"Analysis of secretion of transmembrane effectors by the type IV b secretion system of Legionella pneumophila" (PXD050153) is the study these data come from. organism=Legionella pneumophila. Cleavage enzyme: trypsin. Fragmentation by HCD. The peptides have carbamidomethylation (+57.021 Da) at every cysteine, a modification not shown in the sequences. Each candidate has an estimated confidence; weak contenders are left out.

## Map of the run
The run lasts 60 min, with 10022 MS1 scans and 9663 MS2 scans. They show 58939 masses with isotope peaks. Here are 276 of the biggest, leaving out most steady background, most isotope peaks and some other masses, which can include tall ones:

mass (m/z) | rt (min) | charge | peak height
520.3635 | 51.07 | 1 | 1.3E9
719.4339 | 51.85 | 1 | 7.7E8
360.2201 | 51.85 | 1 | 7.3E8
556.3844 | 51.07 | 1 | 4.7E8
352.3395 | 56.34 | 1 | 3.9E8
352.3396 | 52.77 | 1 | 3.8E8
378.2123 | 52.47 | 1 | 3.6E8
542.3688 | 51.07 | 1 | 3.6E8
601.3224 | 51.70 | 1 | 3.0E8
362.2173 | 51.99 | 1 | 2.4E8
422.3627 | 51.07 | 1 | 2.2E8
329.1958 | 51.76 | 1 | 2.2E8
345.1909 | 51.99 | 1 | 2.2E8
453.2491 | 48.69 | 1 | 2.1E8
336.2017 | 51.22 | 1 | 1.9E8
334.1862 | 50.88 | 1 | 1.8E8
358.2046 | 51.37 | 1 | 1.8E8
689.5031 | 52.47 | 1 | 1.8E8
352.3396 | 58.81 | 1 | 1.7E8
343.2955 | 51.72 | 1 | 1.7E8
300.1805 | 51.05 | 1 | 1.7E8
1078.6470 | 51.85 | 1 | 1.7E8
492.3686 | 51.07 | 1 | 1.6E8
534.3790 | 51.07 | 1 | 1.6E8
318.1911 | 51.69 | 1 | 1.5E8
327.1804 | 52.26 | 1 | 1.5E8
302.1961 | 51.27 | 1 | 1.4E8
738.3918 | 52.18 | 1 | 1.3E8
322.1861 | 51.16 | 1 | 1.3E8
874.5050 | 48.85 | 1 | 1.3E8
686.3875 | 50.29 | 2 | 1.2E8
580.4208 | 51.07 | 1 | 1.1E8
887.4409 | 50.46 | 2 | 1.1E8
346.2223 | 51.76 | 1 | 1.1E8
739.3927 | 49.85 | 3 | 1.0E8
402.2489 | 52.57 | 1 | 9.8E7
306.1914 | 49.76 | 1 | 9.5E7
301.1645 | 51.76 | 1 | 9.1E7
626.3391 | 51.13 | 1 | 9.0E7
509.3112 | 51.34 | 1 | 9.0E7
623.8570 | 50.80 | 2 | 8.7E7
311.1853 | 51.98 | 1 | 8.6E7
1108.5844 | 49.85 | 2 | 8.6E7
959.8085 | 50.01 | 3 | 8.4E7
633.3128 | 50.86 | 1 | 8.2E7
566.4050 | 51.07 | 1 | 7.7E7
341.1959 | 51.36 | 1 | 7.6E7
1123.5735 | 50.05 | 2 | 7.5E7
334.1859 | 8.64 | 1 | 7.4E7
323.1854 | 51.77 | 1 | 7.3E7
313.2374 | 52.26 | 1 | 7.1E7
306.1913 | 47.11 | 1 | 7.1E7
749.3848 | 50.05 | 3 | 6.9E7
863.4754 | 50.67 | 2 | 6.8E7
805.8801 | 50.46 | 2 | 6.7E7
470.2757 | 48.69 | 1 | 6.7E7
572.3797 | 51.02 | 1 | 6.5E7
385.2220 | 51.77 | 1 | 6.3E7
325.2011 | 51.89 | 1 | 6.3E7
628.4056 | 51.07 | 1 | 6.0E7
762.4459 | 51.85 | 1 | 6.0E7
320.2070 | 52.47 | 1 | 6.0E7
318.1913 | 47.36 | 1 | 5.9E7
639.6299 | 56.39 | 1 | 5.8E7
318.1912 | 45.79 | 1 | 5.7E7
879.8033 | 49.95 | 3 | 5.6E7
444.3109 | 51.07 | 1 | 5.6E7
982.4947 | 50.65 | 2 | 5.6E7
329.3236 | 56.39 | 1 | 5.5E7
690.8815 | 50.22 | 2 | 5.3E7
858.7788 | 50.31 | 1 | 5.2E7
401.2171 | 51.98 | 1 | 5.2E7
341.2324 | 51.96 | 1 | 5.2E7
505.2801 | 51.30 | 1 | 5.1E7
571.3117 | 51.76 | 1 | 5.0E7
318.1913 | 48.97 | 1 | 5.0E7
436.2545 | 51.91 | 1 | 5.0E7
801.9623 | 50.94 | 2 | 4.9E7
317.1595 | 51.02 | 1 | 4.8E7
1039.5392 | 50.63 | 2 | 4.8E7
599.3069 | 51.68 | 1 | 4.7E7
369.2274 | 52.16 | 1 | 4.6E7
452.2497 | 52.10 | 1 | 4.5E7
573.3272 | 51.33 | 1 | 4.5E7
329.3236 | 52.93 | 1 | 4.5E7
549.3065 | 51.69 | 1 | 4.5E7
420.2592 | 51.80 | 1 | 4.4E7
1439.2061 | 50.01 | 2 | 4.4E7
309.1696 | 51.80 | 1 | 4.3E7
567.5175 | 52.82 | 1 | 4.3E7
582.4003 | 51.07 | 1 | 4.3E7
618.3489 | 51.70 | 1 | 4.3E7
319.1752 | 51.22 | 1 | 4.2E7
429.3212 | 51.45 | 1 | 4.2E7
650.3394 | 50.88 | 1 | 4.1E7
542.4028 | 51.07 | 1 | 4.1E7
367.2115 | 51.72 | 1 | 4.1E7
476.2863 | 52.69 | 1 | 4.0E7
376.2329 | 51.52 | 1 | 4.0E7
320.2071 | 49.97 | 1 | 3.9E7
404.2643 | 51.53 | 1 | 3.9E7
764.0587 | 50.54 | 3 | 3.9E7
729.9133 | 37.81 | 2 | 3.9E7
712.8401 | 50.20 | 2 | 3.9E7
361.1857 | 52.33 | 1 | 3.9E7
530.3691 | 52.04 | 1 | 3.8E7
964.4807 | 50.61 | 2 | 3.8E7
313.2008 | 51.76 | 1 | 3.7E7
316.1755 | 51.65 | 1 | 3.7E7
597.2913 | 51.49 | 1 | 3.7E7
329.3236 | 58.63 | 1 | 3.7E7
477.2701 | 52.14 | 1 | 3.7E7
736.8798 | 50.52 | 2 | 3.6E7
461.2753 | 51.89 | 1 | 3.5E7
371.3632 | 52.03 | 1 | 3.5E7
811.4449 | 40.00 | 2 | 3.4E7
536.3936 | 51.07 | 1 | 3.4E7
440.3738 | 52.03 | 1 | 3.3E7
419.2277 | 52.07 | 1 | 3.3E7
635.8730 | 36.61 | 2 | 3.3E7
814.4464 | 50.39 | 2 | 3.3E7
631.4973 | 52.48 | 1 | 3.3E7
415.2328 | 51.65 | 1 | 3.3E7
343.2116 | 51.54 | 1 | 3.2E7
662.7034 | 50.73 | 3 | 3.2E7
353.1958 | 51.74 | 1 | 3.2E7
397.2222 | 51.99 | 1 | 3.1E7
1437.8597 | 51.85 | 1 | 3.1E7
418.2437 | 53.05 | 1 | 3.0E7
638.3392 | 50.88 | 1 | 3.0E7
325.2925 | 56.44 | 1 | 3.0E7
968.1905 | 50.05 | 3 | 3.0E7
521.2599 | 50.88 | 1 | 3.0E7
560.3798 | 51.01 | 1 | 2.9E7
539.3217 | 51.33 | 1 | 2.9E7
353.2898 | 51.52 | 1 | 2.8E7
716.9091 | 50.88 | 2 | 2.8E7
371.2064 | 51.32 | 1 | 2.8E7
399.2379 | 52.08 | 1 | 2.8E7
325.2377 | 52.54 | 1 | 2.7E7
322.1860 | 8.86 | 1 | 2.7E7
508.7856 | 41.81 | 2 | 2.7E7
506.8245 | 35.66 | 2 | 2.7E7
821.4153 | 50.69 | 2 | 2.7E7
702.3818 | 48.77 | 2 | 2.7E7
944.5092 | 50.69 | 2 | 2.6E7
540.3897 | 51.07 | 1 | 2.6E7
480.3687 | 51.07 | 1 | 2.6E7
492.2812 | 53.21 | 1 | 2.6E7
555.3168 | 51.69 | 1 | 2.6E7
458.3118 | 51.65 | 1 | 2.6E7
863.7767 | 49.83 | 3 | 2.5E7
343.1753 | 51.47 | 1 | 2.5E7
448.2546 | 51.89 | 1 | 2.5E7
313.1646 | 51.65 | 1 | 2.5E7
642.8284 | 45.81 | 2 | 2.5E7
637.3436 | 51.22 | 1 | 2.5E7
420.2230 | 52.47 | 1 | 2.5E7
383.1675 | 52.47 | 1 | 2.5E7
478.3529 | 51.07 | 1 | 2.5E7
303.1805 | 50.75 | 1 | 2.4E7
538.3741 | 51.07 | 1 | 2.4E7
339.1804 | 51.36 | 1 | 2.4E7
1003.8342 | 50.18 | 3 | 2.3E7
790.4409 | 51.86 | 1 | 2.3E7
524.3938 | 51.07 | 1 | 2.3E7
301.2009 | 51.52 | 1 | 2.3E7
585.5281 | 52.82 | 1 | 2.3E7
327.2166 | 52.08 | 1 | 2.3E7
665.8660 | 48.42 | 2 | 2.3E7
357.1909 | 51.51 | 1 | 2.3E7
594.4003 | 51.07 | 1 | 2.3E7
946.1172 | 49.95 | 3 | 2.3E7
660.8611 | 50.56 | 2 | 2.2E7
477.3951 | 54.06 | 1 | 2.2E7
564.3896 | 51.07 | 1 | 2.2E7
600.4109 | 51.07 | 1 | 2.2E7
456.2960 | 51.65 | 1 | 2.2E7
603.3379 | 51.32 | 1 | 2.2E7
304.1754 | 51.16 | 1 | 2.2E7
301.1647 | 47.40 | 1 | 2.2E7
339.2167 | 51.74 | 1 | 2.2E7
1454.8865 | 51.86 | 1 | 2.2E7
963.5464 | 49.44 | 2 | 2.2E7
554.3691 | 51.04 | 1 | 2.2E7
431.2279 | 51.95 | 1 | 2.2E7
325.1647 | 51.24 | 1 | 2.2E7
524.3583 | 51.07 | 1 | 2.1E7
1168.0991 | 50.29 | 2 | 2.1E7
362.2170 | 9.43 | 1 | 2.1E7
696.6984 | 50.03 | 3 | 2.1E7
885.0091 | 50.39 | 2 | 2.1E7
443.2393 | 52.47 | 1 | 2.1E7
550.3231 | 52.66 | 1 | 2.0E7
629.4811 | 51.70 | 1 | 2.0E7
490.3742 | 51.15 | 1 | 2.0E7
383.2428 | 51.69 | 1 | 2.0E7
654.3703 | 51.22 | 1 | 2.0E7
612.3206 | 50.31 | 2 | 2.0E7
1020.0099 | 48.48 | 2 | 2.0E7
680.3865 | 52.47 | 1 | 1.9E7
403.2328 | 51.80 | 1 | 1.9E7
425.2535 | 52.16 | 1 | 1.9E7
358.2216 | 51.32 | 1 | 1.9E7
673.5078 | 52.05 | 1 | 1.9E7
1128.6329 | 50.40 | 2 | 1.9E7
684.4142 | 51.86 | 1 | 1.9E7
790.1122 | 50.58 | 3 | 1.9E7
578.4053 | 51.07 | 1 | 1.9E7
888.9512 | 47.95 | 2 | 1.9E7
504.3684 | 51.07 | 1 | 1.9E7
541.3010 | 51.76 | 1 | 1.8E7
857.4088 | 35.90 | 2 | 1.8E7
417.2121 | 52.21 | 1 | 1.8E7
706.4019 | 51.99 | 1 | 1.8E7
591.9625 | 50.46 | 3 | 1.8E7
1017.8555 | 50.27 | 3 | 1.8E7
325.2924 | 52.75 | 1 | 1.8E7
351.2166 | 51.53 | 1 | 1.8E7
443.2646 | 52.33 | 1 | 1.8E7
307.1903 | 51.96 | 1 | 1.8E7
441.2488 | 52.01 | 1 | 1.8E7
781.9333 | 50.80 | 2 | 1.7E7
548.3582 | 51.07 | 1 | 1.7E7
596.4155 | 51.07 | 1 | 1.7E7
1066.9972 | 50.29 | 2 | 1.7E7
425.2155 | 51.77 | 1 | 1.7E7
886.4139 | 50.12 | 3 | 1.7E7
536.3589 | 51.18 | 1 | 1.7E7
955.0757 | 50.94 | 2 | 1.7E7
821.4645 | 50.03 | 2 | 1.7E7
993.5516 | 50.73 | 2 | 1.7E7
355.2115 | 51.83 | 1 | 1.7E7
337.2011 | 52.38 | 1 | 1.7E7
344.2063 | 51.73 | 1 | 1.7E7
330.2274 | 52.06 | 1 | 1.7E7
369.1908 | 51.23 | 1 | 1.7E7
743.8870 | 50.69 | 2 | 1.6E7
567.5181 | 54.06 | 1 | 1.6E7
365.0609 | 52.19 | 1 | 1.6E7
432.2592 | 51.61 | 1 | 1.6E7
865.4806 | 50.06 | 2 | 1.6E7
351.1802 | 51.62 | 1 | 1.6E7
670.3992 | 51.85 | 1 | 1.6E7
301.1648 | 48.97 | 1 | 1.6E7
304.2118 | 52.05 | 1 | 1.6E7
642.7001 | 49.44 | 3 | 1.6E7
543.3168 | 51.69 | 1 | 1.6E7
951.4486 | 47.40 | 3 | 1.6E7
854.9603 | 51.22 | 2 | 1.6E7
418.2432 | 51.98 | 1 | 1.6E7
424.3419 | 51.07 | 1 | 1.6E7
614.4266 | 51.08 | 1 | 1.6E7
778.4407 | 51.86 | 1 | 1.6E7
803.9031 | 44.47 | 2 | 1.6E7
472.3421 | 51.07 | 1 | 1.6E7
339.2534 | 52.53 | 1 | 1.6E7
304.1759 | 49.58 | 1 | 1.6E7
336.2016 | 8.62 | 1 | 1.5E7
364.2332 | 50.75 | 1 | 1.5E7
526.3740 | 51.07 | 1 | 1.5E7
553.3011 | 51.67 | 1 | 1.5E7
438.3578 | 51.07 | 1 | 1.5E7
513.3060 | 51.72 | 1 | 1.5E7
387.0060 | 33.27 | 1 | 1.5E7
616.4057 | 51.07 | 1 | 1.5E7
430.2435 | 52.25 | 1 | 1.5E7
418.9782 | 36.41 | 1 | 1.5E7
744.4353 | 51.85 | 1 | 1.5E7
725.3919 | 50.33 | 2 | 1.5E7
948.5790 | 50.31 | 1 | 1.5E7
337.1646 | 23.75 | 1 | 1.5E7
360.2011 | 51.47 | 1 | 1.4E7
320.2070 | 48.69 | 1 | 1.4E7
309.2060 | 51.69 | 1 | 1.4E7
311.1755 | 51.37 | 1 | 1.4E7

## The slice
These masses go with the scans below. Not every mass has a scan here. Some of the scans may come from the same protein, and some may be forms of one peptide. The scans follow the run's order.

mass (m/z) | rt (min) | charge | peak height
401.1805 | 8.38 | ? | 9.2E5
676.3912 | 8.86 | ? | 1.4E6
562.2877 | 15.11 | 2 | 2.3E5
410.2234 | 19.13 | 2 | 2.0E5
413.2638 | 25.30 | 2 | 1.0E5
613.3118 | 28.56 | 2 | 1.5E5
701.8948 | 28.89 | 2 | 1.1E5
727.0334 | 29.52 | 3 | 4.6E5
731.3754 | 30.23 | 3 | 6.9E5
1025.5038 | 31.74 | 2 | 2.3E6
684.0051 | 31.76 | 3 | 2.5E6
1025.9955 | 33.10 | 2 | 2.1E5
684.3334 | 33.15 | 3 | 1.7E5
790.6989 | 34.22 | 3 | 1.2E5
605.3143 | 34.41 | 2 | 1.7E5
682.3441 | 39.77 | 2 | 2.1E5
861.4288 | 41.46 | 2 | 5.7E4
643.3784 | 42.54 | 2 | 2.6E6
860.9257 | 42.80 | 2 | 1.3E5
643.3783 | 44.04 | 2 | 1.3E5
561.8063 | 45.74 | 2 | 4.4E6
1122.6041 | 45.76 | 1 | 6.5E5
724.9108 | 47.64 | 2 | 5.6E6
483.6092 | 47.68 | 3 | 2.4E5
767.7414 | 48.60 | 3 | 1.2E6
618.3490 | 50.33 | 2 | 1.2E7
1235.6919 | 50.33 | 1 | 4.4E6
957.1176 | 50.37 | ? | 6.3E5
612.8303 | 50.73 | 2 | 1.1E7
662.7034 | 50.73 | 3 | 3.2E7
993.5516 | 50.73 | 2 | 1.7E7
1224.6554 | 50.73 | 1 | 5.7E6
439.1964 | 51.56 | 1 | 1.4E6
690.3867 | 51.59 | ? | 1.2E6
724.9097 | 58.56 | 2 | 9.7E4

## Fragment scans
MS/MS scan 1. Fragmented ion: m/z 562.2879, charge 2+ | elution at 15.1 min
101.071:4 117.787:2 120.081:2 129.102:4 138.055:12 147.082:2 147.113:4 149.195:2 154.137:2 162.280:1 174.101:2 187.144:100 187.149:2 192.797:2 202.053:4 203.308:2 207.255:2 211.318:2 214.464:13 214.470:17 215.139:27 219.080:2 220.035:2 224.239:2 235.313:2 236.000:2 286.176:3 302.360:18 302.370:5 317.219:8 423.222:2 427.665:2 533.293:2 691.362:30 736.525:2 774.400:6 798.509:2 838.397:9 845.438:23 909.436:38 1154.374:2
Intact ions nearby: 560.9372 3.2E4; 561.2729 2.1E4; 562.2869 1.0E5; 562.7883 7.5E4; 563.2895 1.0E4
Suggested sequence: TIAM(ox)GTTDGLK
How sure: very strong, 99%
From: ATP synthase subunit beta (atpD, Q5ZRA1)
Assigned peaks:
y1	147.11
y3	317.22
y5	533.29
y7	691.36
y8	838.40
y9	909.44
b2	215.14
b3	286.18
y1-H2O	129.10
y8-CH4SO	774.40
y9-CH4SO	845.44
a2	187.14
AM(ox) internal	219.08

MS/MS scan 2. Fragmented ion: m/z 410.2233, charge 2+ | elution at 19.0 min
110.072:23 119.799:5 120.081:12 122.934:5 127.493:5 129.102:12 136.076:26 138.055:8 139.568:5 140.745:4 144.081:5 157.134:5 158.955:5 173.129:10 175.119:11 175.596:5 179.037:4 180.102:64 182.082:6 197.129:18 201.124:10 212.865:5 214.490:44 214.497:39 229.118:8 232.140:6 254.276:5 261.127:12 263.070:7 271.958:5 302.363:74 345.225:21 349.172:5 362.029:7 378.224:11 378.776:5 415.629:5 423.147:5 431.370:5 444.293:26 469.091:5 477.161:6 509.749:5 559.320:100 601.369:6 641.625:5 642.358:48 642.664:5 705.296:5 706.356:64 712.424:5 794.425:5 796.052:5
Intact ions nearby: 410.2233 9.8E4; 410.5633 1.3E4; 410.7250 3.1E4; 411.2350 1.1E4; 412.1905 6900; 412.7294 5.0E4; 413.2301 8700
Suggested sequence: IM(ox)DVLGR
How sure: very strong, 99%
From: ATP synthase subunit beta (atpD, Q5ZRA1)
Assigned peaks:
y1	175.12
y2	232.14
y3	345.23
y4	444.29
y5	559.32
y6	706.36
b2	261.13
y6-CH4SO	642.36
b2-CH4SO	197.13
parent-CH4SO²⁺	378.22

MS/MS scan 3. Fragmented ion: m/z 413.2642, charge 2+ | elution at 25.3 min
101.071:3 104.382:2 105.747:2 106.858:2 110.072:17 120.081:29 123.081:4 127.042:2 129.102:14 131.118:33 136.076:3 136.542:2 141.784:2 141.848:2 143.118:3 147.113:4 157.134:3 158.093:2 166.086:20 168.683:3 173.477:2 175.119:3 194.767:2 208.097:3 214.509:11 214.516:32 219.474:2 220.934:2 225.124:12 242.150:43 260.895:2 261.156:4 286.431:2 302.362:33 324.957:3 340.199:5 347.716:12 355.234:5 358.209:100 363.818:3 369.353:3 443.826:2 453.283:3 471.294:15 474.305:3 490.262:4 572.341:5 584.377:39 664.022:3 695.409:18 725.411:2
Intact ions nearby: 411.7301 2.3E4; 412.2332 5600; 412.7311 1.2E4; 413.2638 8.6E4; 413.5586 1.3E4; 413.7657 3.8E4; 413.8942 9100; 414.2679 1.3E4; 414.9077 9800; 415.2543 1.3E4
Suggested sequence: LQILPGGK
How sure: very strong, 99%
From: Protein-L-isoaspartate O-methyltransferase (pcm, Q5ZXN1)
Assigned peaks:
y1	147.11
y3	261.16
y4	358.21
y5	471.29
y6	584.38
b2	242.15
b3	355.23
y1-H2O	129.10
y4-H2O	340.20
y7-NH3	695.41
b2-NH3	225.12
Q immonium	101.07

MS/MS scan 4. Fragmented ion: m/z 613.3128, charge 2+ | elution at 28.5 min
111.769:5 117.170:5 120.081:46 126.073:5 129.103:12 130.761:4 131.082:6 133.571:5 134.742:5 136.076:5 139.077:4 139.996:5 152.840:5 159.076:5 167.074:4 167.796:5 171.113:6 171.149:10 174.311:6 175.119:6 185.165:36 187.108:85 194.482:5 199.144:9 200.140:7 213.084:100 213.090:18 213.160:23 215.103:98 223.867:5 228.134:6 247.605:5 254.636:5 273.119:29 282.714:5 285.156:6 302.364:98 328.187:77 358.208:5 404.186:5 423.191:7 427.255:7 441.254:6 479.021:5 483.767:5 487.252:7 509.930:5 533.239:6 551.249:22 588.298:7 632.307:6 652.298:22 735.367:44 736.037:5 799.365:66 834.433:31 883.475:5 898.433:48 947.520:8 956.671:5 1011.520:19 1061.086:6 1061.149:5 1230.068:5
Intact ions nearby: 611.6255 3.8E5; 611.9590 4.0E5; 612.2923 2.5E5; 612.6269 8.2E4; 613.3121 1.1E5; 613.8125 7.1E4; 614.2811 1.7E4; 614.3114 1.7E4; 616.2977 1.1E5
Suggested sequence: DVIVFTGAM(ox)EK
How sure: very strong, 99%
From: Protein-L-isoaspartate O-methyltransferase (pcm, Q5ZXN1)
Assigned peaks:
y3	423.19
y5	551.25
y6	652.30
y7	799.37
y8	898.43
y9	1011.52
b2	215.10
b3	328.19
b4	427.26
y1-H2O	129.10
y5-CH4SO	487.25
y5-H2O	533.24
y6-CH4SO	588.30
y7-CH4SO	735.37
y8-CH4SO	834.43
y9-CH4SO	947.52
a2	187.11
TG-CO internal	131.08
TG internal	159.08
VI-CO internal	185.17
VI internal	213.16
F immonium	120.08

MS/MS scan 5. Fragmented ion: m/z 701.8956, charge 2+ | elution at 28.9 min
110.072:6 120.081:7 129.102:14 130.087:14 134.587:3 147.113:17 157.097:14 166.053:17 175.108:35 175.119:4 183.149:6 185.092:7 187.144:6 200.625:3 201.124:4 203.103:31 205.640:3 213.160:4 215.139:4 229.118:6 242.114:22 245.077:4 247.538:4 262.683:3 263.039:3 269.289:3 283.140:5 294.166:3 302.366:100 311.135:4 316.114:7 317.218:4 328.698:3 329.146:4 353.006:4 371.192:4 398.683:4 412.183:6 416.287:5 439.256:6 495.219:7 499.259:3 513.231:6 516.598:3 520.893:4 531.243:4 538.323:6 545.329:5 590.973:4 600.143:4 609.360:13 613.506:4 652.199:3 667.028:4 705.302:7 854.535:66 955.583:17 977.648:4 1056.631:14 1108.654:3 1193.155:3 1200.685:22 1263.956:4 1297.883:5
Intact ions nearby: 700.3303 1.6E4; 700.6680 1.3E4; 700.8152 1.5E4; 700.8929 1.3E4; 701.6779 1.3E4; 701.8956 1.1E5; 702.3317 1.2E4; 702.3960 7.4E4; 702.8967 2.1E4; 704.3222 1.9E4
Suggested sequence: TTGSTTPLVEVAVK
How sure: very strong, 99%
From: M20/M25/M40 family metallo-hydrolase (JBJ86_07035, A0AAN5PGR4)
Assigned peaks:
y1	147.11
y3	317.22
y4	416.29
y5	545.33
y8	854.54
y9	955.58
y10	1056.63
y12	1200.69
b2	203.10
y1-H2O	129.10
y1-NH3	130.09
b2-H2O	185.09
b3-H2O	242.11
b4-H2O	329.15
b6-H2O	531.24
a2	175.11
VE-CO internal	201.12
LV internal	213.16
VE internal	229.12
PLVE internal	439.26
PLVEV internal	538.32
PLVEVA internal	609.36

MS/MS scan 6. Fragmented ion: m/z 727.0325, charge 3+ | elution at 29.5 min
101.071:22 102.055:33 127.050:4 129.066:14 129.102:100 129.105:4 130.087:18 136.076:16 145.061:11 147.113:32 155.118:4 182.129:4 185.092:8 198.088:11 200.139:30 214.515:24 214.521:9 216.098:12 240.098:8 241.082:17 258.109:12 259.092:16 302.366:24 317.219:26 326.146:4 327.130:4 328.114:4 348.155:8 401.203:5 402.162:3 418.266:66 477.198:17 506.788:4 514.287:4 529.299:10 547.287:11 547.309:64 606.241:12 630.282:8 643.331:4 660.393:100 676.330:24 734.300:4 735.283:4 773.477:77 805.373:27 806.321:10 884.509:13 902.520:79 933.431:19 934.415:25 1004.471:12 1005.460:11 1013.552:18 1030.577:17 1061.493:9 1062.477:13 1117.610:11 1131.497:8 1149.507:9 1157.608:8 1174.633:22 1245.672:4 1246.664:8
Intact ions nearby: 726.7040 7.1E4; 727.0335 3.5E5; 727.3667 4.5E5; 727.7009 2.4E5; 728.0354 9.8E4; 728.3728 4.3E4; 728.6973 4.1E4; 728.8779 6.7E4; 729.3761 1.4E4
Suggested sequence: KAPSYEEQ(deam)AGSQELLETGIK
How sure: strong, 95%
From: ATP synthase subunit beta (atpD, Q5ZRA1)
Assigned peaks:
y1	147.11
y3	317.22
y4	418.27
y5	547.31
y6	660.39
y7	773.48
y8	902.52
y9	1030.58
y10	1117.61
y11	1174.63
y12	1245.67
b2	200.14
b5	547.29
b6	676.33
b7	805.37
b8	934.42
b9	1005.46
b10	1062.48
b11	1149.51
y1-H2O	129.10
y1-NH3	130.09
y5-H2O	529.30
y8-H2O	884.51
y9-NH3	1013.55
y9-H2O²⁺	506.79
y11-NH3	1157.61
y17-NH3²⁺	933.43
b2-H2O	182.13
b11-H2O	1131.50
b12-H2O²⁺	630.28
GS-H2O internal	127.05
AG internal	129.07
GS internal	145.06
PS internal	185.09
SQ-H2O internal	198.09
SQ internal	216.10
QE-H2O internal	240.10
EE-H2O internal	241.08
QE internal	258.11
EE internal	259.09
PSY internal	348.16
LETG internal	401.20
GSQE internal	402.16
PSYE internal	477.20
PSYEE internal	606.24
PSYEEQ(deam) internal	735.28
Q immonium	101.07
E immonium	102.06
Y immonium	136.08

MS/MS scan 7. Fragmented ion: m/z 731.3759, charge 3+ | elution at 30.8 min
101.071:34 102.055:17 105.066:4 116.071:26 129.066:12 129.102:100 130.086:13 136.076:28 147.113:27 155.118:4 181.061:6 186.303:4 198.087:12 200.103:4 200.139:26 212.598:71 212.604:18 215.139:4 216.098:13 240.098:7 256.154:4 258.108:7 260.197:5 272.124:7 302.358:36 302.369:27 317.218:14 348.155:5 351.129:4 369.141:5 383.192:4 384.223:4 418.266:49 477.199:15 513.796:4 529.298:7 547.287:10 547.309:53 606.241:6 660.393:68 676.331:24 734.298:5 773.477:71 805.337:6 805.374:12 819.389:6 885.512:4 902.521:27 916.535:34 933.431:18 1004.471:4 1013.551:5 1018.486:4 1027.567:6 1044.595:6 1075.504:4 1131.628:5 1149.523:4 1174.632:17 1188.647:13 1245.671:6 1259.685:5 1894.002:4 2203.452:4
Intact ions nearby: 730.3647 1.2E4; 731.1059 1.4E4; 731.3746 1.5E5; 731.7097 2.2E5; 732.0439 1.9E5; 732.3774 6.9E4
Relative to scan 6, the neutral mass is about 13.03 Da heavier. The peaks in common include scan 6's b6, b7, y1, y3, y4, y5, y6 and y7.
Suggested sequence: KAPSYEEQAGSQE(me)LLETGIK
How sure: strong, 90%
From: ATP synthase subunit beta (atpD, Q5ZRA1)
Assigned peaks:
y1	147.11
y2	260.20
y3	317.22
y4	418.27
y5	547.31
y6	660.39
y7	773.48
y8	916.54
y9	1044.60
y10	1131.63
y11	1188.65
y12	1259.69
b2	200.14
b4	384.22
b5	547.29
b6	676.33
b7	805.37
b8	933.43
b9	1004.47
y1-H2O	129.10
y1-NH3	130.09
y5-H2O	529.30
y9-NH3	1027.57
y9-H2O²⁺	513.80
AG internal	129.07
SQ-H2O internal	198.09
QA internal	200.10
SQ internal	216.10
EQ-H2O internal	240.10
EQ internal	258.11
QE(me) internal	272.12
PSY internal	348.16
PSYE internal	477.20
PSYEE internal	606.24
PSYEEQ internal	734.30
Q immonium	101.07
E immonium	102.06
Y immonium	136.08

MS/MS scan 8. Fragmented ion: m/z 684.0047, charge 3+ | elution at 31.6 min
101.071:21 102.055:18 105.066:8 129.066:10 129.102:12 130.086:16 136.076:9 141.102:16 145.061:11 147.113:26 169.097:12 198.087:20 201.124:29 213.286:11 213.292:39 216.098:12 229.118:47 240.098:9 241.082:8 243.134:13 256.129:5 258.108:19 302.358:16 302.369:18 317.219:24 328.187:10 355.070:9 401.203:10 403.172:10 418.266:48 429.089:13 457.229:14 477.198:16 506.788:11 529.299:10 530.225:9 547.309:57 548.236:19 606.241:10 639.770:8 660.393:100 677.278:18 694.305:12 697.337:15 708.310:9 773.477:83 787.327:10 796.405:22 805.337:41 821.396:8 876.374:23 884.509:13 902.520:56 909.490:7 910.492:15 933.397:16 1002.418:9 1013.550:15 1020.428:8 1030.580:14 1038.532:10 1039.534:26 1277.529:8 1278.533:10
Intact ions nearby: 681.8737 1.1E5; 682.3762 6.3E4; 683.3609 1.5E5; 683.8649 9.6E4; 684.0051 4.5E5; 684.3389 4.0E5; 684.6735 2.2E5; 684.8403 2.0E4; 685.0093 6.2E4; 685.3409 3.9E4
Against scan 6, this peptide measures about 129.08 Da lighter. Shared peaks include scan 6's y1, y3, y4, y5, y6, y7, y8 and y9. Shifted by that mass: that scan's b8 to 805.34 (b7 here), b9 to 876.37 (b8 here), b10 to 933.40 (b9 here), b11 to 1020.43 (b10 here).
Suggested sequence: APSYEEQAGSQELLETGIK
How sure: very strong, 98%
From: ATP synthase subunit beta (atpD, Q5ZRA1)
Assigned peaks:
y1	147.11
y3	317.22
y4	418.27
y5	547.31
y6	660.39
y7	773.48
y8	902.52
y9	1030.58
b2	169.10
b3	256.13
b5	548.24
b6	677.28
b7	805.34
b8	876.37
b9	933.40
b10	1020.43
b12	1277.53
y1-H2O	129.10
y1-NH3	130.09
y4-NH3²⁺	201.12
y5-H2O	529.30
y8-H2O	884.51
y9-NH3	1013.55
y9-H2O²⁺	506.79
b5-H2O	530.23
b7-H2O	787.33
b10-H2O	1002.42
a2	141.10
AG internal	129.07
GS internal	145.06
SQ-H2O internal	198.09
SQ internal	216.10
EQ-H2O internal	240.10
EL internal	243.13
EQ internal	258.11
LETG internal	401.20
PSYE internal	477.20
PSYEE internal	606.24
Q immonium	101.07
E immonium	102.06
Y immonium	136.08
b12 M+1	1278.53

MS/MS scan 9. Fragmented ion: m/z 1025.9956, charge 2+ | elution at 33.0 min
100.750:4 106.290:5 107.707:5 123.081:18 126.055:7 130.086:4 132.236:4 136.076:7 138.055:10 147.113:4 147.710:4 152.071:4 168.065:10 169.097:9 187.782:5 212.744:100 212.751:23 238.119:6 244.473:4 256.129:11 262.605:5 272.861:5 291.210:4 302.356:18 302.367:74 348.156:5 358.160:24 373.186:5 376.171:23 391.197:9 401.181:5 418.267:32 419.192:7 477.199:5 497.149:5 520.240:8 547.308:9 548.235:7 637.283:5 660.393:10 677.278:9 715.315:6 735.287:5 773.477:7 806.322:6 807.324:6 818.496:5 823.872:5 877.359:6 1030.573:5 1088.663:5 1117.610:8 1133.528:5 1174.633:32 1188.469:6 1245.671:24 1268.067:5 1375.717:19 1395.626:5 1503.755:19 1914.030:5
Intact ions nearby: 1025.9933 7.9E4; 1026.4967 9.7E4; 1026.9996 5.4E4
Compared with scan 8, the neutral mass is about 0.98 Da heavier. The peaks in common include that scan's b5, b6, y1, y4, y5, y6, y7 and y9. Moved by the same mass: scan 8's b7 to 806.32, b8 to 877.36.
Suggested sequence: APSYEEQ(deam)AGSQELLETGIK
How sure: very strong, 99%
From: ATP synthase subunit beta (atpD, Q5ZRA1)
Assigned peaks:
y1	147.11
y4	418.27
y5	547.31
y6	660.39
y7	773.48
y9	1030.57
y10	1117.61
y11	1174.63
y12	1245.67
y14	1503.76
b2	169.10
b3	256.13
b4	419.19
b5	548.24
b6	677.28
b7	806.32
b8	877.36
y1-NH3	130.09
b3-H2O	238.12
b4-H2O	401.18
a4	391.20
a5	520.24
PSY internal	348.16
PSYE internal	477.20
PSYEEQ(deam) internal	735.29
Y immonium	136.08
b7 M+1	807.32

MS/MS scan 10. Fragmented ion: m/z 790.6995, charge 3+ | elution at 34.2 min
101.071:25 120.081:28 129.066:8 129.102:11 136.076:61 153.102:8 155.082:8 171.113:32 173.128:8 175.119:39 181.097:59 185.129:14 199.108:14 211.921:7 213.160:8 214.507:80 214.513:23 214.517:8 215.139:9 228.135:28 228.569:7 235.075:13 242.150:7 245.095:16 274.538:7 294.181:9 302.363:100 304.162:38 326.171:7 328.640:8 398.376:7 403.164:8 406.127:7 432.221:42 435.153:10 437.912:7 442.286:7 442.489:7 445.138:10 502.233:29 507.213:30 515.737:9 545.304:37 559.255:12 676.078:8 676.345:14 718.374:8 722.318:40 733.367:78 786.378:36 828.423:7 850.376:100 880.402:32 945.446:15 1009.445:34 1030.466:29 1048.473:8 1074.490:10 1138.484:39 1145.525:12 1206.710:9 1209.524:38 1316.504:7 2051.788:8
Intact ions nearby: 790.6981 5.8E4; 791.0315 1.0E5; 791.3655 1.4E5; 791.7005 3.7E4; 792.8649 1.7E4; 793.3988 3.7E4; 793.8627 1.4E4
Suggested sequence: M(ox)PSAVGYQPTLAEEM(ox)GMLQER
How sure: very strong, 99%
From: ATP synthase subunit beta (atpD, Q5ZRA1)
Assigned peaks:
y1	175.12
y2	304.16
y3	432.22
y4	545.30
y5	676.35
y6	733.37
y7	880.40
y8	1009.45
y9	1138.48
y10	1209.52
b2	245.10
b4	403.16
b5	502.23
b6	559.26
b7	722.32
b8	850.38
b10	1048.47
y8-CH4SO	945.45
y9-CH4SO	1074.49
y10-CH4SO	1145.53
b2-CH4SO	181.10
b8-CH4SO	786.38
b10-H2O	1030.47
AV internal	171.11
LA internal	185.13
PT internal	199.11
TL internal	215.14
AVG internal	228.14
LQ internal	242.15
EEM(ox) internal	406.13
Q immonium	101.07
Y immonium	136.08

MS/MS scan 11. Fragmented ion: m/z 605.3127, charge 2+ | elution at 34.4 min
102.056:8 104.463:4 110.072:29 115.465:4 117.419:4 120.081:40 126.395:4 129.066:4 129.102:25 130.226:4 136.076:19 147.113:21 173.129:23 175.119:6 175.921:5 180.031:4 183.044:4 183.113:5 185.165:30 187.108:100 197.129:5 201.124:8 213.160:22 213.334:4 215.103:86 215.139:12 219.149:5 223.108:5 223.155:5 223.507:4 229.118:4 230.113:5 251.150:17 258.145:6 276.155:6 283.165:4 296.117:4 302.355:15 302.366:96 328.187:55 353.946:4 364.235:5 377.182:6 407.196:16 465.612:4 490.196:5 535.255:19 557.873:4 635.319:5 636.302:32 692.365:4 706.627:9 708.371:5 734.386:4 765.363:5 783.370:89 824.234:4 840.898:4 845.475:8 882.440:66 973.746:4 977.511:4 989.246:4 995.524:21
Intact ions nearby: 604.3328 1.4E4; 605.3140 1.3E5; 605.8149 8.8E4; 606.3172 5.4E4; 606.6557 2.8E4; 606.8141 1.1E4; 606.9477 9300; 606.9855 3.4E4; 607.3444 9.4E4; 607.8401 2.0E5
Against scan 4, this peptide measures about 16.00 Da lighter. The peaks in common include that scan's b2 and b3. Moved by the same mass: that scan's y3 to 407.20, y5 to 535.26, y6 to 636.30, y7 to 783.37, y8 to 882.44.
Suggested sequence: DVIVFTGAMEK
How sure: very strong, 99%
From: Protein-L-isoaspartate O-methyltransferase (pcm, Q5ZXN1)
Assigned peaks:
y1	147.11
y2	276.16
y3	407.20
y5	535.26
y6	636.30
y7	783.37
y8	882.44
y9	995.52
b2	215.10
b3	328.19
y1-H2O	129.10
y2-H2O	258.15
y7-H2O	765.36
y9-H2O	977.51
a2	187.11
GA internal	129.07
VI-CO internal	185.17
VI internal	213.16
TGA internal	230.11
FTGA internal	377.18
E immonium	102.06
F immonium	120.08

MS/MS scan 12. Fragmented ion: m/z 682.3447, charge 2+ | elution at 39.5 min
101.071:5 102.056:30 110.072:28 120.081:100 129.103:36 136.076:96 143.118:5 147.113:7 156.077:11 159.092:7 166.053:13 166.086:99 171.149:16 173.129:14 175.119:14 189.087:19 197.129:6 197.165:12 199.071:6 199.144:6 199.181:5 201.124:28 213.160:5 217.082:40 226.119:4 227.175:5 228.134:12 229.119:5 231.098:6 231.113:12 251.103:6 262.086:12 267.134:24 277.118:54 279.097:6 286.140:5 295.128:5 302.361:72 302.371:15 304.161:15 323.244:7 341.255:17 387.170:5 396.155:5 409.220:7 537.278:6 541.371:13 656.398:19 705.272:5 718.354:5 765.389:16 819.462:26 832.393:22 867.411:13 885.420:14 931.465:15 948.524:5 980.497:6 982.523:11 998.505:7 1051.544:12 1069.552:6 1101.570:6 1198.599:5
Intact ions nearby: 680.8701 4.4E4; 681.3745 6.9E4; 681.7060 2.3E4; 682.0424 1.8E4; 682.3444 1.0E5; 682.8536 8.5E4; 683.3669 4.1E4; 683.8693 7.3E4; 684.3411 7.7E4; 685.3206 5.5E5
Suggested sequence: KVISIDYYSEF
How sure: very strong, 99%
From: Protein-L-isoaspartate O-methyltransferase (pcm, Q5ZXN1)
Assigned peaks:
y1	166.09
y2	295.13
b3	341.26
b5	541.37
b6	656.40
b7	819.46
b8	982.52
b9	1069.55
b10	1198.60
y2-H2O	277.12
b3-H2O	323.24
b9-H2O	1051.54
IS-CO internal	173.13
SE-CO internal	189.09
SE-H2O internal	199.07
IS internal	201.12
VI internal	213.16
SE internal	217.08
ID internal	229.12
YS internal	251.10
DY internal	279.10
E immonium	102.06
F immonium	120.08
Y immonium	136.08

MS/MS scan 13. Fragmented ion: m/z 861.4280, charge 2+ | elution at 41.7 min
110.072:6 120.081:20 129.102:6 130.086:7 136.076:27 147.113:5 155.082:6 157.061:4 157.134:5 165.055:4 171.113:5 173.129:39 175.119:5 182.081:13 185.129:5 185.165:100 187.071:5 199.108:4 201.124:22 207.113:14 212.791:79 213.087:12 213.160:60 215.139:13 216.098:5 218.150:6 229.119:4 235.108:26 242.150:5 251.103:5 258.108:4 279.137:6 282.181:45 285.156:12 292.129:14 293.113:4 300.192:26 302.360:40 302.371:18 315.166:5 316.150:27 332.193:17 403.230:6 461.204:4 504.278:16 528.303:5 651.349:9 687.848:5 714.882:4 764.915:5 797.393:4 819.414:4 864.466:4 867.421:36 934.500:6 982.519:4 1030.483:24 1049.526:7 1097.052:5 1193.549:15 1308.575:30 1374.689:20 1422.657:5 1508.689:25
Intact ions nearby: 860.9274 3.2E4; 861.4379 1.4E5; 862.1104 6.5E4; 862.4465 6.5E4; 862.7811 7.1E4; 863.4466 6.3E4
Suggested sequence: VISIDYYSEFTANAK via the M+1 peak
How sure: very strong, 99%
From: Protein-L-isoaspartate O-methyltransferase (pcm, Q5ZXN1)
Assigned peaks:
y1	147.11
y2	218.15
y3	332.19
y4	403.23
y5	504.28
y6	651.35
y8	867.42
y9	1030.48
y10	1193.55
y11	1308.58
y13	1508.69
b2	213.16
b3	300.19
b5	528.30
y1-H2O	129.10
y1-NH3	130.09
y2-NH3	201.12
y3-NH3	315.17
b3-H2O	282.18
a2	185.17
ID internal	229.12
YS internal	251.10
SID internal	316.15
F immonium	120.08
Y immonium	136.08

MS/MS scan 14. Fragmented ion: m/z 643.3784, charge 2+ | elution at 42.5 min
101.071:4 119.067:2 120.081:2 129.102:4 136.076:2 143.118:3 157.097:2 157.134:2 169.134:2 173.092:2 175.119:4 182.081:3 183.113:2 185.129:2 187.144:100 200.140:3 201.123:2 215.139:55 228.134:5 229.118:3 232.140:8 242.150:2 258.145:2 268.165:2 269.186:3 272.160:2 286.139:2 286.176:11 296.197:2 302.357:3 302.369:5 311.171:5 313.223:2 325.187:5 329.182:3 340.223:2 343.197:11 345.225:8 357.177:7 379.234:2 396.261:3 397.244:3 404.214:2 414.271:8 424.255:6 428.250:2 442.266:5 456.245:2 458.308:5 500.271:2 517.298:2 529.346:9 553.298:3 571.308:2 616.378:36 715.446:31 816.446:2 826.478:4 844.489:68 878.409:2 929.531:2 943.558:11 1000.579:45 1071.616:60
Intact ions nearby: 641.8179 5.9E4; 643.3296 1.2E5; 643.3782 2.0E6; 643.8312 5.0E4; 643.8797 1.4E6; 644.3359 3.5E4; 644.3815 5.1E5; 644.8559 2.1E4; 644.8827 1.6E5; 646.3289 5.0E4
Suggested sequence: TLAGVEVSALLGR
How sure: very strong, 99%
From: ATP synthase subunit beta (atpD, Q5ZRA1)
Assigned peaks:
y1	175.12
y2	232.14
y3	345.23
y4	458.31
y5	529.35
y6	616.38
y7	715.45
y8	844.49
y9	943.56
y10	1000.58
y11	1071.62
b2	215.14
b3	286.18
b4	343.20
b5	442.27
b6	571.31
y8-H2O	826.48
b3-H2O	268.17
b4-H2O	325.19
b5-H2O	424.26
b6-H2O	553.30
a2	187.14
a5	414.27
GV-CO internal	129.10
GV internal	157.10
LA-CO internal	157.13
LA internal	185.13
VE-CO internal	201.12
AGV internal	228.13
VE internal	229.12
LAG internal	242.15
VSA internal	258.15
SAL internal	272.16
GVE internal	286.14
AGVE internal	357.18

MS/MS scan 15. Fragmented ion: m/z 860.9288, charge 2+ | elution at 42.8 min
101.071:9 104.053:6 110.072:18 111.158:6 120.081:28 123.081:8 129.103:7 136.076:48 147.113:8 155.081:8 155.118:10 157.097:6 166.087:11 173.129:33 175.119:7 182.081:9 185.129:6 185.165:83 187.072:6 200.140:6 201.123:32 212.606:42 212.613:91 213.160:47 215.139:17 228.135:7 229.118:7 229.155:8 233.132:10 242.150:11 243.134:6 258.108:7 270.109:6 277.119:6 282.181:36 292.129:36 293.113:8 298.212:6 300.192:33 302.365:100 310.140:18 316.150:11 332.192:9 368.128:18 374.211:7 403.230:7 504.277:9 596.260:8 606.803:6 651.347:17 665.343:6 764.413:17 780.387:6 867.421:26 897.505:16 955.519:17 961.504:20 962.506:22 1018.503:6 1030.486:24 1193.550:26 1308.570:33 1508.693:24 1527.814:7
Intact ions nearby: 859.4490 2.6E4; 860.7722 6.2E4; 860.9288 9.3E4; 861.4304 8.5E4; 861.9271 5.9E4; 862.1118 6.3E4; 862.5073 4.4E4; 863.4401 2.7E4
Suggested sequence: VISIDYYSEFTANAK
How sure: very strong, 99%
From: Protein-L-isoaspartate O-methyltransferase (pcm, Q5ZXN1)
Assigned peaks:
y1	147.11
y3	332.19
y4	403.23
y5	504.28
y6	651.35
y7	780.39
y8	867.42
y9	1030.49
y10	1193.55
y11	1308.57
y13	1508.69
b2	213.16
b3	300.19
y1-H2O	129.10
y2-H2O	200.14
y2-NH3	201.12
b3-H2O	282.18
a2	185.17
ID internal	229.12
EF internal	277.12
SID internal	316.15
F immonium	120.08
Y immonium	136.08

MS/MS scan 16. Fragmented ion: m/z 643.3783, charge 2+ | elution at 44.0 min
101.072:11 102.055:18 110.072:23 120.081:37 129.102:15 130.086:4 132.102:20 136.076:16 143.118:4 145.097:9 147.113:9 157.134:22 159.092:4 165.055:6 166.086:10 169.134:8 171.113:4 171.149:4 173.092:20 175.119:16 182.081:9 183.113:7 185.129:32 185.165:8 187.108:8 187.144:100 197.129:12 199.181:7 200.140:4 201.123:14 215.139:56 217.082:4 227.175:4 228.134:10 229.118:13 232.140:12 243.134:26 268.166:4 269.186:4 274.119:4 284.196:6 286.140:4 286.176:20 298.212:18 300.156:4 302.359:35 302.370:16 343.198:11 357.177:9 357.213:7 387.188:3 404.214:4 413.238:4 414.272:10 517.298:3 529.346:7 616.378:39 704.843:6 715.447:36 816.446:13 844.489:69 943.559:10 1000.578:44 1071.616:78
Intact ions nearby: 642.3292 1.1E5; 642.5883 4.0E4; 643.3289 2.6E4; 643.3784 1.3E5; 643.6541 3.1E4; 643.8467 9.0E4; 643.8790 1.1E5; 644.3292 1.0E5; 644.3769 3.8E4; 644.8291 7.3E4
The same precursor as scan 14, but 2 min later. The peaks in common include that scan's y2, y5, y6, y7, y8, y9, y10 and y11.
Suggested sequence: TLAGVEVSALLGR
How sure: very strong, 99%
From: ATP synthase subunit beta (atpD, Q5ZRA1)
Assigned peaks:
y1	175.12
y2	232.14
y5	529.35
y6	616.38
y7	715.45
y8	844.49
y9	943.56
y10	1000.58
y11	1071.62
b2	215.14
b3	286.18
b4	343.20
b2-H2O	197.13
b3-H2O	268.17
a2	187.14
LG-CO internal	143.12
LA-CO internal	157.13
LG internal	171.11
LA internal	185.13
VS internal	187.11
LL-CO internal	199.18
VE-CO internal	201.12
LL internal	227.18
AGV internal	228.13
VE internal	229.12
LLG internal	284.20
GVE internal	286.14
ALL internal	298.21
AGVE internal	357.18
EVSA internal	387.19
E immonium	102.06

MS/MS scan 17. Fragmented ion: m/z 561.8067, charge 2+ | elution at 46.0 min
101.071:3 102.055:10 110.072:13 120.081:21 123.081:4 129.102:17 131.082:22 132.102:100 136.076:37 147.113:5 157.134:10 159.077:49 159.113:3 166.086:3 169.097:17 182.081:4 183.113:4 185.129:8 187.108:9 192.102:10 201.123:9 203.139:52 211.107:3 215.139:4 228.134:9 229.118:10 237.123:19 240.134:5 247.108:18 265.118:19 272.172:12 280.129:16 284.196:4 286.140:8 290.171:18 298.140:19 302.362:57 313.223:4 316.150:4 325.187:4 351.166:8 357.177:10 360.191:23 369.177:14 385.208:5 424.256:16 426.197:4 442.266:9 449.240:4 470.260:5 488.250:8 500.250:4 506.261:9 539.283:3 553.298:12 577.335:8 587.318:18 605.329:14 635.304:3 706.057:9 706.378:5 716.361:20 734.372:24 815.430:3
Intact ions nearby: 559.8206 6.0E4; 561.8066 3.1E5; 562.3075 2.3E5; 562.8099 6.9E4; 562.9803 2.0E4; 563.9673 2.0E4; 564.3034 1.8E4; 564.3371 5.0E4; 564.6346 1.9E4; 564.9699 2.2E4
Suggested sequence: YTLAGVEVSAL
How sure: very strong, 99%
From: ATP synthase subunit beta (atpD, Q5ZRA1)
Assigned peaks:
y1	132.10
y2	203.14
y3	290.17
b2	265.12
b4	449.24
b5	506.26
b6	605.33
b7	734.37
y2-H2O	185.13
b2-H2O	247.11
b3-H2O	360.19
b5-H2O	488.25
b6-H2O	587.32
b7-H2O	716.36
b8-H2O	815.43
a2	237.12
a6	577.34
a7	706.38
parent-NH3²⁺	553.30
SA-CO internal	131.08
SA internal	159.08
VS-CO internal	159.11
VS-H2O internal	169.10
VS internal	187.11
VE-CO internal	201.12
VE-H2O internal	211.11
TL internal	215.14
AGV internal	228.13
VE internal	229.12
GVE internal	286.14
EVS-H2O internal	298.14
EVS internal	316.15
AGVE internal	357.18
GVEV internal	385.21
E immonium	102.06
Y immonium	136.08

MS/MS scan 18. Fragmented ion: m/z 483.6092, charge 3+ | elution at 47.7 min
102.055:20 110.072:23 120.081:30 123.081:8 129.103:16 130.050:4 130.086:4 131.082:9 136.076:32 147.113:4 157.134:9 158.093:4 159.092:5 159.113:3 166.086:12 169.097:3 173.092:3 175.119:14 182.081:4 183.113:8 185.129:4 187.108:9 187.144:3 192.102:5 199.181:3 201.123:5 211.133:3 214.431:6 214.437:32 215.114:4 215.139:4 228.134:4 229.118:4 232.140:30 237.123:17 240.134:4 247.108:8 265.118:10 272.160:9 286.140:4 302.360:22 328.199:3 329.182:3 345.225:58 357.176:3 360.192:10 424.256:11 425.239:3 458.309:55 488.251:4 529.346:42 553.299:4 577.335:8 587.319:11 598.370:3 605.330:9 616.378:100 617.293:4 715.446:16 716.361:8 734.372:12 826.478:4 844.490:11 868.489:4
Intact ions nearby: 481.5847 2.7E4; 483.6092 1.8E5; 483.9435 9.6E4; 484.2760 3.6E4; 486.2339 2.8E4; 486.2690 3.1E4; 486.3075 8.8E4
Compared with scan 14, the neutral mass is about 163.06 Da heavier. The peaks in common include that scan's y1, y2, y3, y4, y5, y6, y7 and y8. Moved by the same mass: scan 14's b5 to 605.33 (b6 here), b6 to 734.37 (b7 here).
Suggested sequence: YTLAGVEVSALLGR
How sure: very strong, 99%
From: ATP synthase subunit beta (atpD, Q5ZRA1)
Assigned peaks:
y1	175.12
y2	232.14
y3	345.23
y4	458.31
y5	529.35
y6	616.38
y7	715.45
y8	844.49
b2	265.12
b6	605.33
b7	734.37
y1-NH3	158.09
y2-NH3	215.11
y3-NH3	328.20
y6-H2O	598.37
y8-H2O	826.48
b2-H2O	247.11
b3-H2O	360.19
b5-H2O	488.25
b6-H2O	587.32
b7-H2O	716.36
a2	237.12
a6	577.34
LA-CO internal	157.13
VS-CO internal	159.11
VS-H2O internal	169.10
LA internal	185.13
VS internal	187.11
TL-CO internal	187.14
VE-CO internal	201.12
TL internal	215.14
AGV internal	228.13
VE internal	229.12
SAL internal	272.16
GVE internal	286.14
AGVE internal	357.18
E immonium	102.06
Y immonium	136.08

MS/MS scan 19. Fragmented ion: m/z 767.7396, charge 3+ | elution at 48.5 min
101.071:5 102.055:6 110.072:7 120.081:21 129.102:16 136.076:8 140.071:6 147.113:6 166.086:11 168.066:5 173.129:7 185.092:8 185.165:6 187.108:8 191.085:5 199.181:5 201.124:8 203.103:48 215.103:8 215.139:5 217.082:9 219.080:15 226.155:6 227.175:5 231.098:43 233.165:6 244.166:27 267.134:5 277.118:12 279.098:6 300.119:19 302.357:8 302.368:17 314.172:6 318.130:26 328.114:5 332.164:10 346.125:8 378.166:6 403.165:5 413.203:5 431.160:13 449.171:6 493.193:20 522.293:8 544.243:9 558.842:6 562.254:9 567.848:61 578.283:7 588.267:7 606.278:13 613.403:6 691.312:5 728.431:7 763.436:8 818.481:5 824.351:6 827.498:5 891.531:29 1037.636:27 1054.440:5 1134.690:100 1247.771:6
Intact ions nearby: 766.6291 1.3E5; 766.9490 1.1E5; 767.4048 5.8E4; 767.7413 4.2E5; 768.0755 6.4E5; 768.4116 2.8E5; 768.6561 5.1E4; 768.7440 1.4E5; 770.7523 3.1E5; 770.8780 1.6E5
Suggested sequence: TESMLFETDIPPLVDQLKPK
How sure: very strong, 99%
From: Protein-L-isoaspartate O-methyltransferase (pcm, Q5ZXN1)
Assigned peaks:
y1	147.11
y2	244.17
y5	613.40
y6	728.43
y7	827.50
y9	1037.64
y10	1134.69
y10²⁺	567.85
y11	1247.77
b2	231.10
b3	318.13
b4	449.17
b5	562.25
b9	1054.44
y1-H2O	129.10
y2-H2O	226.16
y10-H2O²⁺	558.84
b3-H2O	300.12
b4-H2O	431.16
b5-H2O	544.24
b6-H2O	691.31
a2	203.10
VD-CO internal	187.11
SM-CO internal	191.09
VD internal	215.10
ES internal	217.08
SM internal	219.08
FE internal	277.12
ETD-H2O internal	328.11
SML internal	332.16
ETD internal	346.13
FET internal	378.17
FETD internal	493.19
PPLVD internal	522.29
Q immonium	101.07
E immonium	102.06
F immonium	120.08

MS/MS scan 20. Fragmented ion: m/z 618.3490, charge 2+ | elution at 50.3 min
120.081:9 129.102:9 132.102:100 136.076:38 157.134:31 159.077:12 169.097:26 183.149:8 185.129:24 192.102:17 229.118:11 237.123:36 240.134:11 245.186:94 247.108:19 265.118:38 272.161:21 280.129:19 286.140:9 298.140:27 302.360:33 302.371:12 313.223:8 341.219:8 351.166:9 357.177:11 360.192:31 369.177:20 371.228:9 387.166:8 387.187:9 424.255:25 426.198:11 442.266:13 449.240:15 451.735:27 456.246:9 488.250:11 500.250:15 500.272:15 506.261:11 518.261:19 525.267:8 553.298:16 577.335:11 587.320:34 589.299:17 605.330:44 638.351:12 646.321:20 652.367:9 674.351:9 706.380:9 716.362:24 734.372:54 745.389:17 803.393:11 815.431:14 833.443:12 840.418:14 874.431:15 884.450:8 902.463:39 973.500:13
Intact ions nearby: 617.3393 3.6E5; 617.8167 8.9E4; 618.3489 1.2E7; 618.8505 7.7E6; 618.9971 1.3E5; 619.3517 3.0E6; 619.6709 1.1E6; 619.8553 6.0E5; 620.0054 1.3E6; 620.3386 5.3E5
Relative to scan 17, the neutral mass is about 113.08 Da heavier. Recurring here: scan 17's b2, b4, b5, b6, b7 and y1.
Suggested sequence: YTLAGVEVSALL
How sure: very strong, 99%
From: ATP synthase subunit beta (atpD, Q5ZRA1)
Assigned peaks:
y1	132.10
y2	245.19
b2	265.12
b4	449.24
b5	506.26
b6	605.33
b7	734.37
b8	833.44
b2-H2O	247.11
b3-H2O	360.19
b5-H2O	488.25
b6-H2O	587.32
b7-H2O	716.36
b8-H2O	815.43
b9-H2O	902.46
b10-H2O	973.50
a2	237.12
a6	577.34
a7	706.38
LA-CO internal	157.13
SA internal	159.08
LA internal	185.13
VE internal	229.12
SAL internal	272.16
GVE internal	286.14
LAGV internal	341.22
AGVE internal	357.18
VSAL internal	371.23
EVSA internal	387.19
Y immonium	136.08

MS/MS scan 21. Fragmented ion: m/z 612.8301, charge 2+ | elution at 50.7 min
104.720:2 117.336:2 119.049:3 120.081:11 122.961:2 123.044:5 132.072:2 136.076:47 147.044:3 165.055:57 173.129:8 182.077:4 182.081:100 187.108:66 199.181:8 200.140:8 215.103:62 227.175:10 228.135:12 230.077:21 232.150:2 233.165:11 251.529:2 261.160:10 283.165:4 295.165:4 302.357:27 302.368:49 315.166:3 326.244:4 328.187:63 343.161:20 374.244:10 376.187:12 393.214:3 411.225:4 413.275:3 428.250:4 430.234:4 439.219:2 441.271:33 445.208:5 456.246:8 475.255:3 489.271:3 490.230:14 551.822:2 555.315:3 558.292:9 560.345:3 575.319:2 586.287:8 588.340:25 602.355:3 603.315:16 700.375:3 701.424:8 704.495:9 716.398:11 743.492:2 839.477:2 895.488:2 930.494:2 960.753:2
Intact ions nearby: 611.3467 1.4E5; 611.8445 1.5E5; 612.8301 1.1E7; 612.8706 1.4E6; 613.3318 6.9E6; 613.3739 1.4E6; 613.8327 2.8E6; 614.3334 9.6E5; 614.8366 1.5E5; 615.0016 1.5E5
Suggested sequence: DVLLFIDNIY
How sure: very strong, 99%
From: ATP synthase subunit beta (atpD, Q5ZRA1)
Assigned peaks:
y1	182.08
y2	295.17
b2	215.10
b3	328.19
b4	441.27
b5	588.34
b6	701.42
b8	930.49
a2	187.11
a4	413.28
a5	560.35
LL-CO internal	199.18
NI-CO internal	200.14
LL internal	227.18
NI internal	228.14
DN internal	230.08
LF-CO internal	233.17
LF internal	261.16
VLL internal	326.24
IDN internal	343.16
LLF internal	374.24
FID internal	376.19
IDNI internal	456.25
LFID internal	489.27
FIDN internal	490.23
F immonium	120.08
Y immonium	136.08

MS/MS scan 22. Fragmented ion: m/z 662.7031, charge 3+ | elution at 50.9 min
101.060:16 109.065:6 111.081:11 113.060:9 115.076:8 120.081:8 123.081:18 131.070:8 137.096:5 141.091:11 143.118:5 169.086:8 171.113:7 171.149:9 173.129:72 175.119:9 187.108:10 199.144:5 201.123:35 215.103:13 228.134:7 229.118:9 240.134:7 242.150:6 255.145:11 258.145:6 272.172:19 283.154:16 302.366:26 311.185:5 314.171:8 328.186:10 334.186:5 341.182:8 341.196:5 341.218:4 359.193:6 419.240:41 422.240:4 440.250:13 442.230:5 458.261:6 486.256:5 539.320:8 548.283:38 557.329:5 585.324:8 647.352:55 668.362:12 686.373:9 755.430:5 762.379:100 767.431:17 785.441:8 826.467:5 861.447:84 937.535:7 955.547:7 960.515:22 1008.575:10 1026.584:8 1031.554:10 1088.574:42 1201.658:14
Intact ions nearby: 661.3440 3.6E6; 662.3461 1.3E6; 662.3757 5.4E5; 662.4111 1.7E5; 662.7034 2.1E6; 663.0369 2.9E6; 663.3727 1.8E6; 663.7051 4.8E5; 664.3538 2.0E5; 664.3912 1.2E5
Suggested sequence: SLGTVVEVIGAVVDVEFPR
How sure: very strong, 99%
From: ATP synthase subunit beta (atpD, Q5ZRA1)
Assigned peaks:
y1	175.12
y2	272.17
y3	419.24
y4	548.28
y5	647.35
y6	762.38
y7	861.45
y8	960.52
y9	1031.55
y10	1088.57
y11	1201.66
b2	201.12
b3	258.15
b4	359.19
b5	458.26
b6	557.33
b7	686.37
b8	785.44
b10	955.55
b11	1026.58
y2-NH3	255.15
b3-H2O	240.13
b4-H2O	341.18
b5-H2O	440.25
b6-H2O	539.32
b7-H2O	668.36
b8-H2O	767.43
b10-H2O	937.54
b11-H2O	1008.58
a2	173.13
LG-CO internal	143.12
LG internal	171.11
VV-CO internal	171.15
VD-CO internal	187.11
VV internal	199.14
VD internal	215.10
GAV internal	228.13
VE internal	229.12
IGA internal	242.15
VVD internal	314.17
VVE internal	328.19
VIGA internal	341.22
F immonium	120.08

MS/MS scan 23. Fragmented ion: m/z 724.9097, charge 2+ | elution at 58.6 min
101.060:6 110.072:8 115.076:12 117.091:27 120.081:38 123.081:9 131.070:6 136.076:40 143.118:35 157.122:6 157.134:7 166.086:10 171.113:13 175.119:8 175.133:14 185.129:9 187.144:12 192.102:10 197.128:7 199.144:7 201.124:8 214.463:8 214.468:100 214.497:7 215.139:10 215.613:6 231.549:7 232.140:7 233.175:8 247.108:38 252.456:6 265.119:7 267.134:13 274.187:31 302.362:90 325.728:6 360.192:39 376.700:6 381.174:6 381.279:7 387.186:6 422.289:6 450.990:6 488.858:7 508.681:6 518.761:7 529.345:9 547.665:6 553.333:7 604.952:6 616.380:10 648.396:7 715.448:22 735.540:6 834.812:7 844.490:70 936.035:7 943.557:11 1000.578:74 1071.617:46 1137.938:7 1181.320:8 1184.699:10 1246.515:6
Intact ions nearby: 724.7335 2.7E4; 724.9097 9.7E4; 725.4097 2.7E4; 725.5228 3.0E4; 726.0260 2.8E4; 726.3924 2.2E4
Same neutral mass as scan 18, in a different charge state, but 11 min later. The peaks in common include scan 18's b2, y1, y2, y5, y6, y7 and y8.
Suggested sequence: YTLAGVEVSALLGR
How sure: very strong, 99%
From: ATP synthase subunit beta (atpD, Q5ZRA1)
Assigned peaks:
y1	175.12
y2	232.14
y5	529.35
y6	616.38
y7	715.45
y8	844.49
y9	943.56
y10	1000.58
y11	1071.62
y12	1184.70
b2	265.12
b2-H2O	247.11
b3-H2O	360.19
EVSA internal	387.19
Y immonium	136.08

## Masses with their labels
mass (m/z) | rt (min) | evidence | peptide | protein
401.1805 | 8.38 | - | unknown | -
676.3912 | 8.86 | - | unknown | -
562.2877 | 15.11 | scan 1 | TIAM(ox)GTTDGLK | atpD
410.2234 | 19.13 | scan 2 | IM(ox)DVLGR | atpD
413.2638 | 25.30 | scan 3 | LQILPGGK | pcm
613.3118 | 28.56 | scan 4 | DVIVFTGAM(ox)EK | pcm
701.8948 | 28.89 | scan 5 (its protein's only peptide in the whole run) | TTGSTTPLVEVAVK | M20/M25/M40 family metallo-hydrolase (A0AAN5PGR4) (rests on one peptide)
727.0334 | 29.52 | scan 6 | KAPSYEEQ(deam)AGSQELLETGIK | atpD
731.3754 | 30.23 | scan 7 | KAPSYEEQAGSQE(me)LLETGIK | atpD
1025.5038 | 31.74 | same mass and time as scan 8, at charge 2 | APSYEEQAGSQELLETGIK | atpD
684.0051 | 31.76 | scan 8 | APSYEEQAGSQELLETGIK | atpD
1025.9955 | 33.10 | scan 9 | APSYEEQ(deam)AGSQELLETGIK | atpD
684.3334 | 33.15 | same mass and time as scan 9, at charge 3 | APSYEEQ(deam)AGSQELLETGIK | atpD
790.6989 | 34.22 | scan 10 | M(ox)PSAVGYQPTLAEEM(ox)GMLQER | atpD
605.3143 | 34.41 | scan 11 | DVIVFTGAMEK | pcm
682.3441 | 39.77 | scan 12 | KVISIDYYSEF | pcm
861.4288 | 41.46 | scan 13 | VISIDYYSEFTANAK via the M+1 peak | pcm
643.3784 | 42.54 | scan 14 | TLAGVEVSALLGR | atpD
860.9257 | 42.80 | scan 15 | VISIDYYSEFTANAK | pcm
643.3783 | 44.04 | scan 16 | TLAGVEVSALLGR | atpD
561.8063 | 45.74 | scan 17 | YTLAGVEVSAL | atpD
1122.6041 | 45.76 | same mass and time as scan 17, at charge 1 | YTLAGVEVSAL | atpD
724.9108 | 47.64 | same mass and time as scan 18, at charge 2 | YTLAGVEVSALLGR | atpD
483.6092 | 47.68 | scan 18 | YTLAGVEVSALLGR | atpD
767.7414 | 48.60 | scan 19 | TESMLFETDIPPLVDQLKPK | pcm
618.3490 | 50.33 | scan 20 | YTLAGVEVSALL | atpD
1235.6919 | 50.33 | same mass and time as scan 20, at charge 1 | YTLAGVEVSALL | atpD
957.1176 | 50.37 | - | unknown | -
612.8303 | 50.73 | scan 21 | DVLLFIDNIY | atpD
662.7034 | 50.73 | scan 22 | SLGTVVEVIGAVVDVEFPR | atpD
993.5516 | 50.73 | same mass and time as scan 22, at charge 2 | SLGTVVEVIGAVVDVEFPR | atpD
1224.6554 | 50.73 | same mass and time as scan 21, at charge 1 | DVLLFIDNIY | atpD
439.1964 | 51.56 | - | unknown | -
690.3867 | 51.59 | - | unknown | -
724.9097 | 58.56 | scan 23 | YTLAGVEVSALLGR | atpD

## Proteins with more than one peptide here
- Scans 1, 2, 6, 7, 8, 9, 10, 14, 16, 17, 18, 20, 21, 22 and 23: 11 peptides of ATP synthase subunit beta (atpD, Q5ZRA1). These scans cover residues 2-20, 52-62, 86-92, 111-130, 235-244 and 246-280 of its 458 residues.
- Scans 3, 4, 11, 12, 13, 15 and 19: 5 peptides of Protein-L-isoaspartate O-methyltransferase (pcm, Q5ZXN1). These scans cover residues 108-123, 152-162, 169-176 and 201-220 of its 224 residues.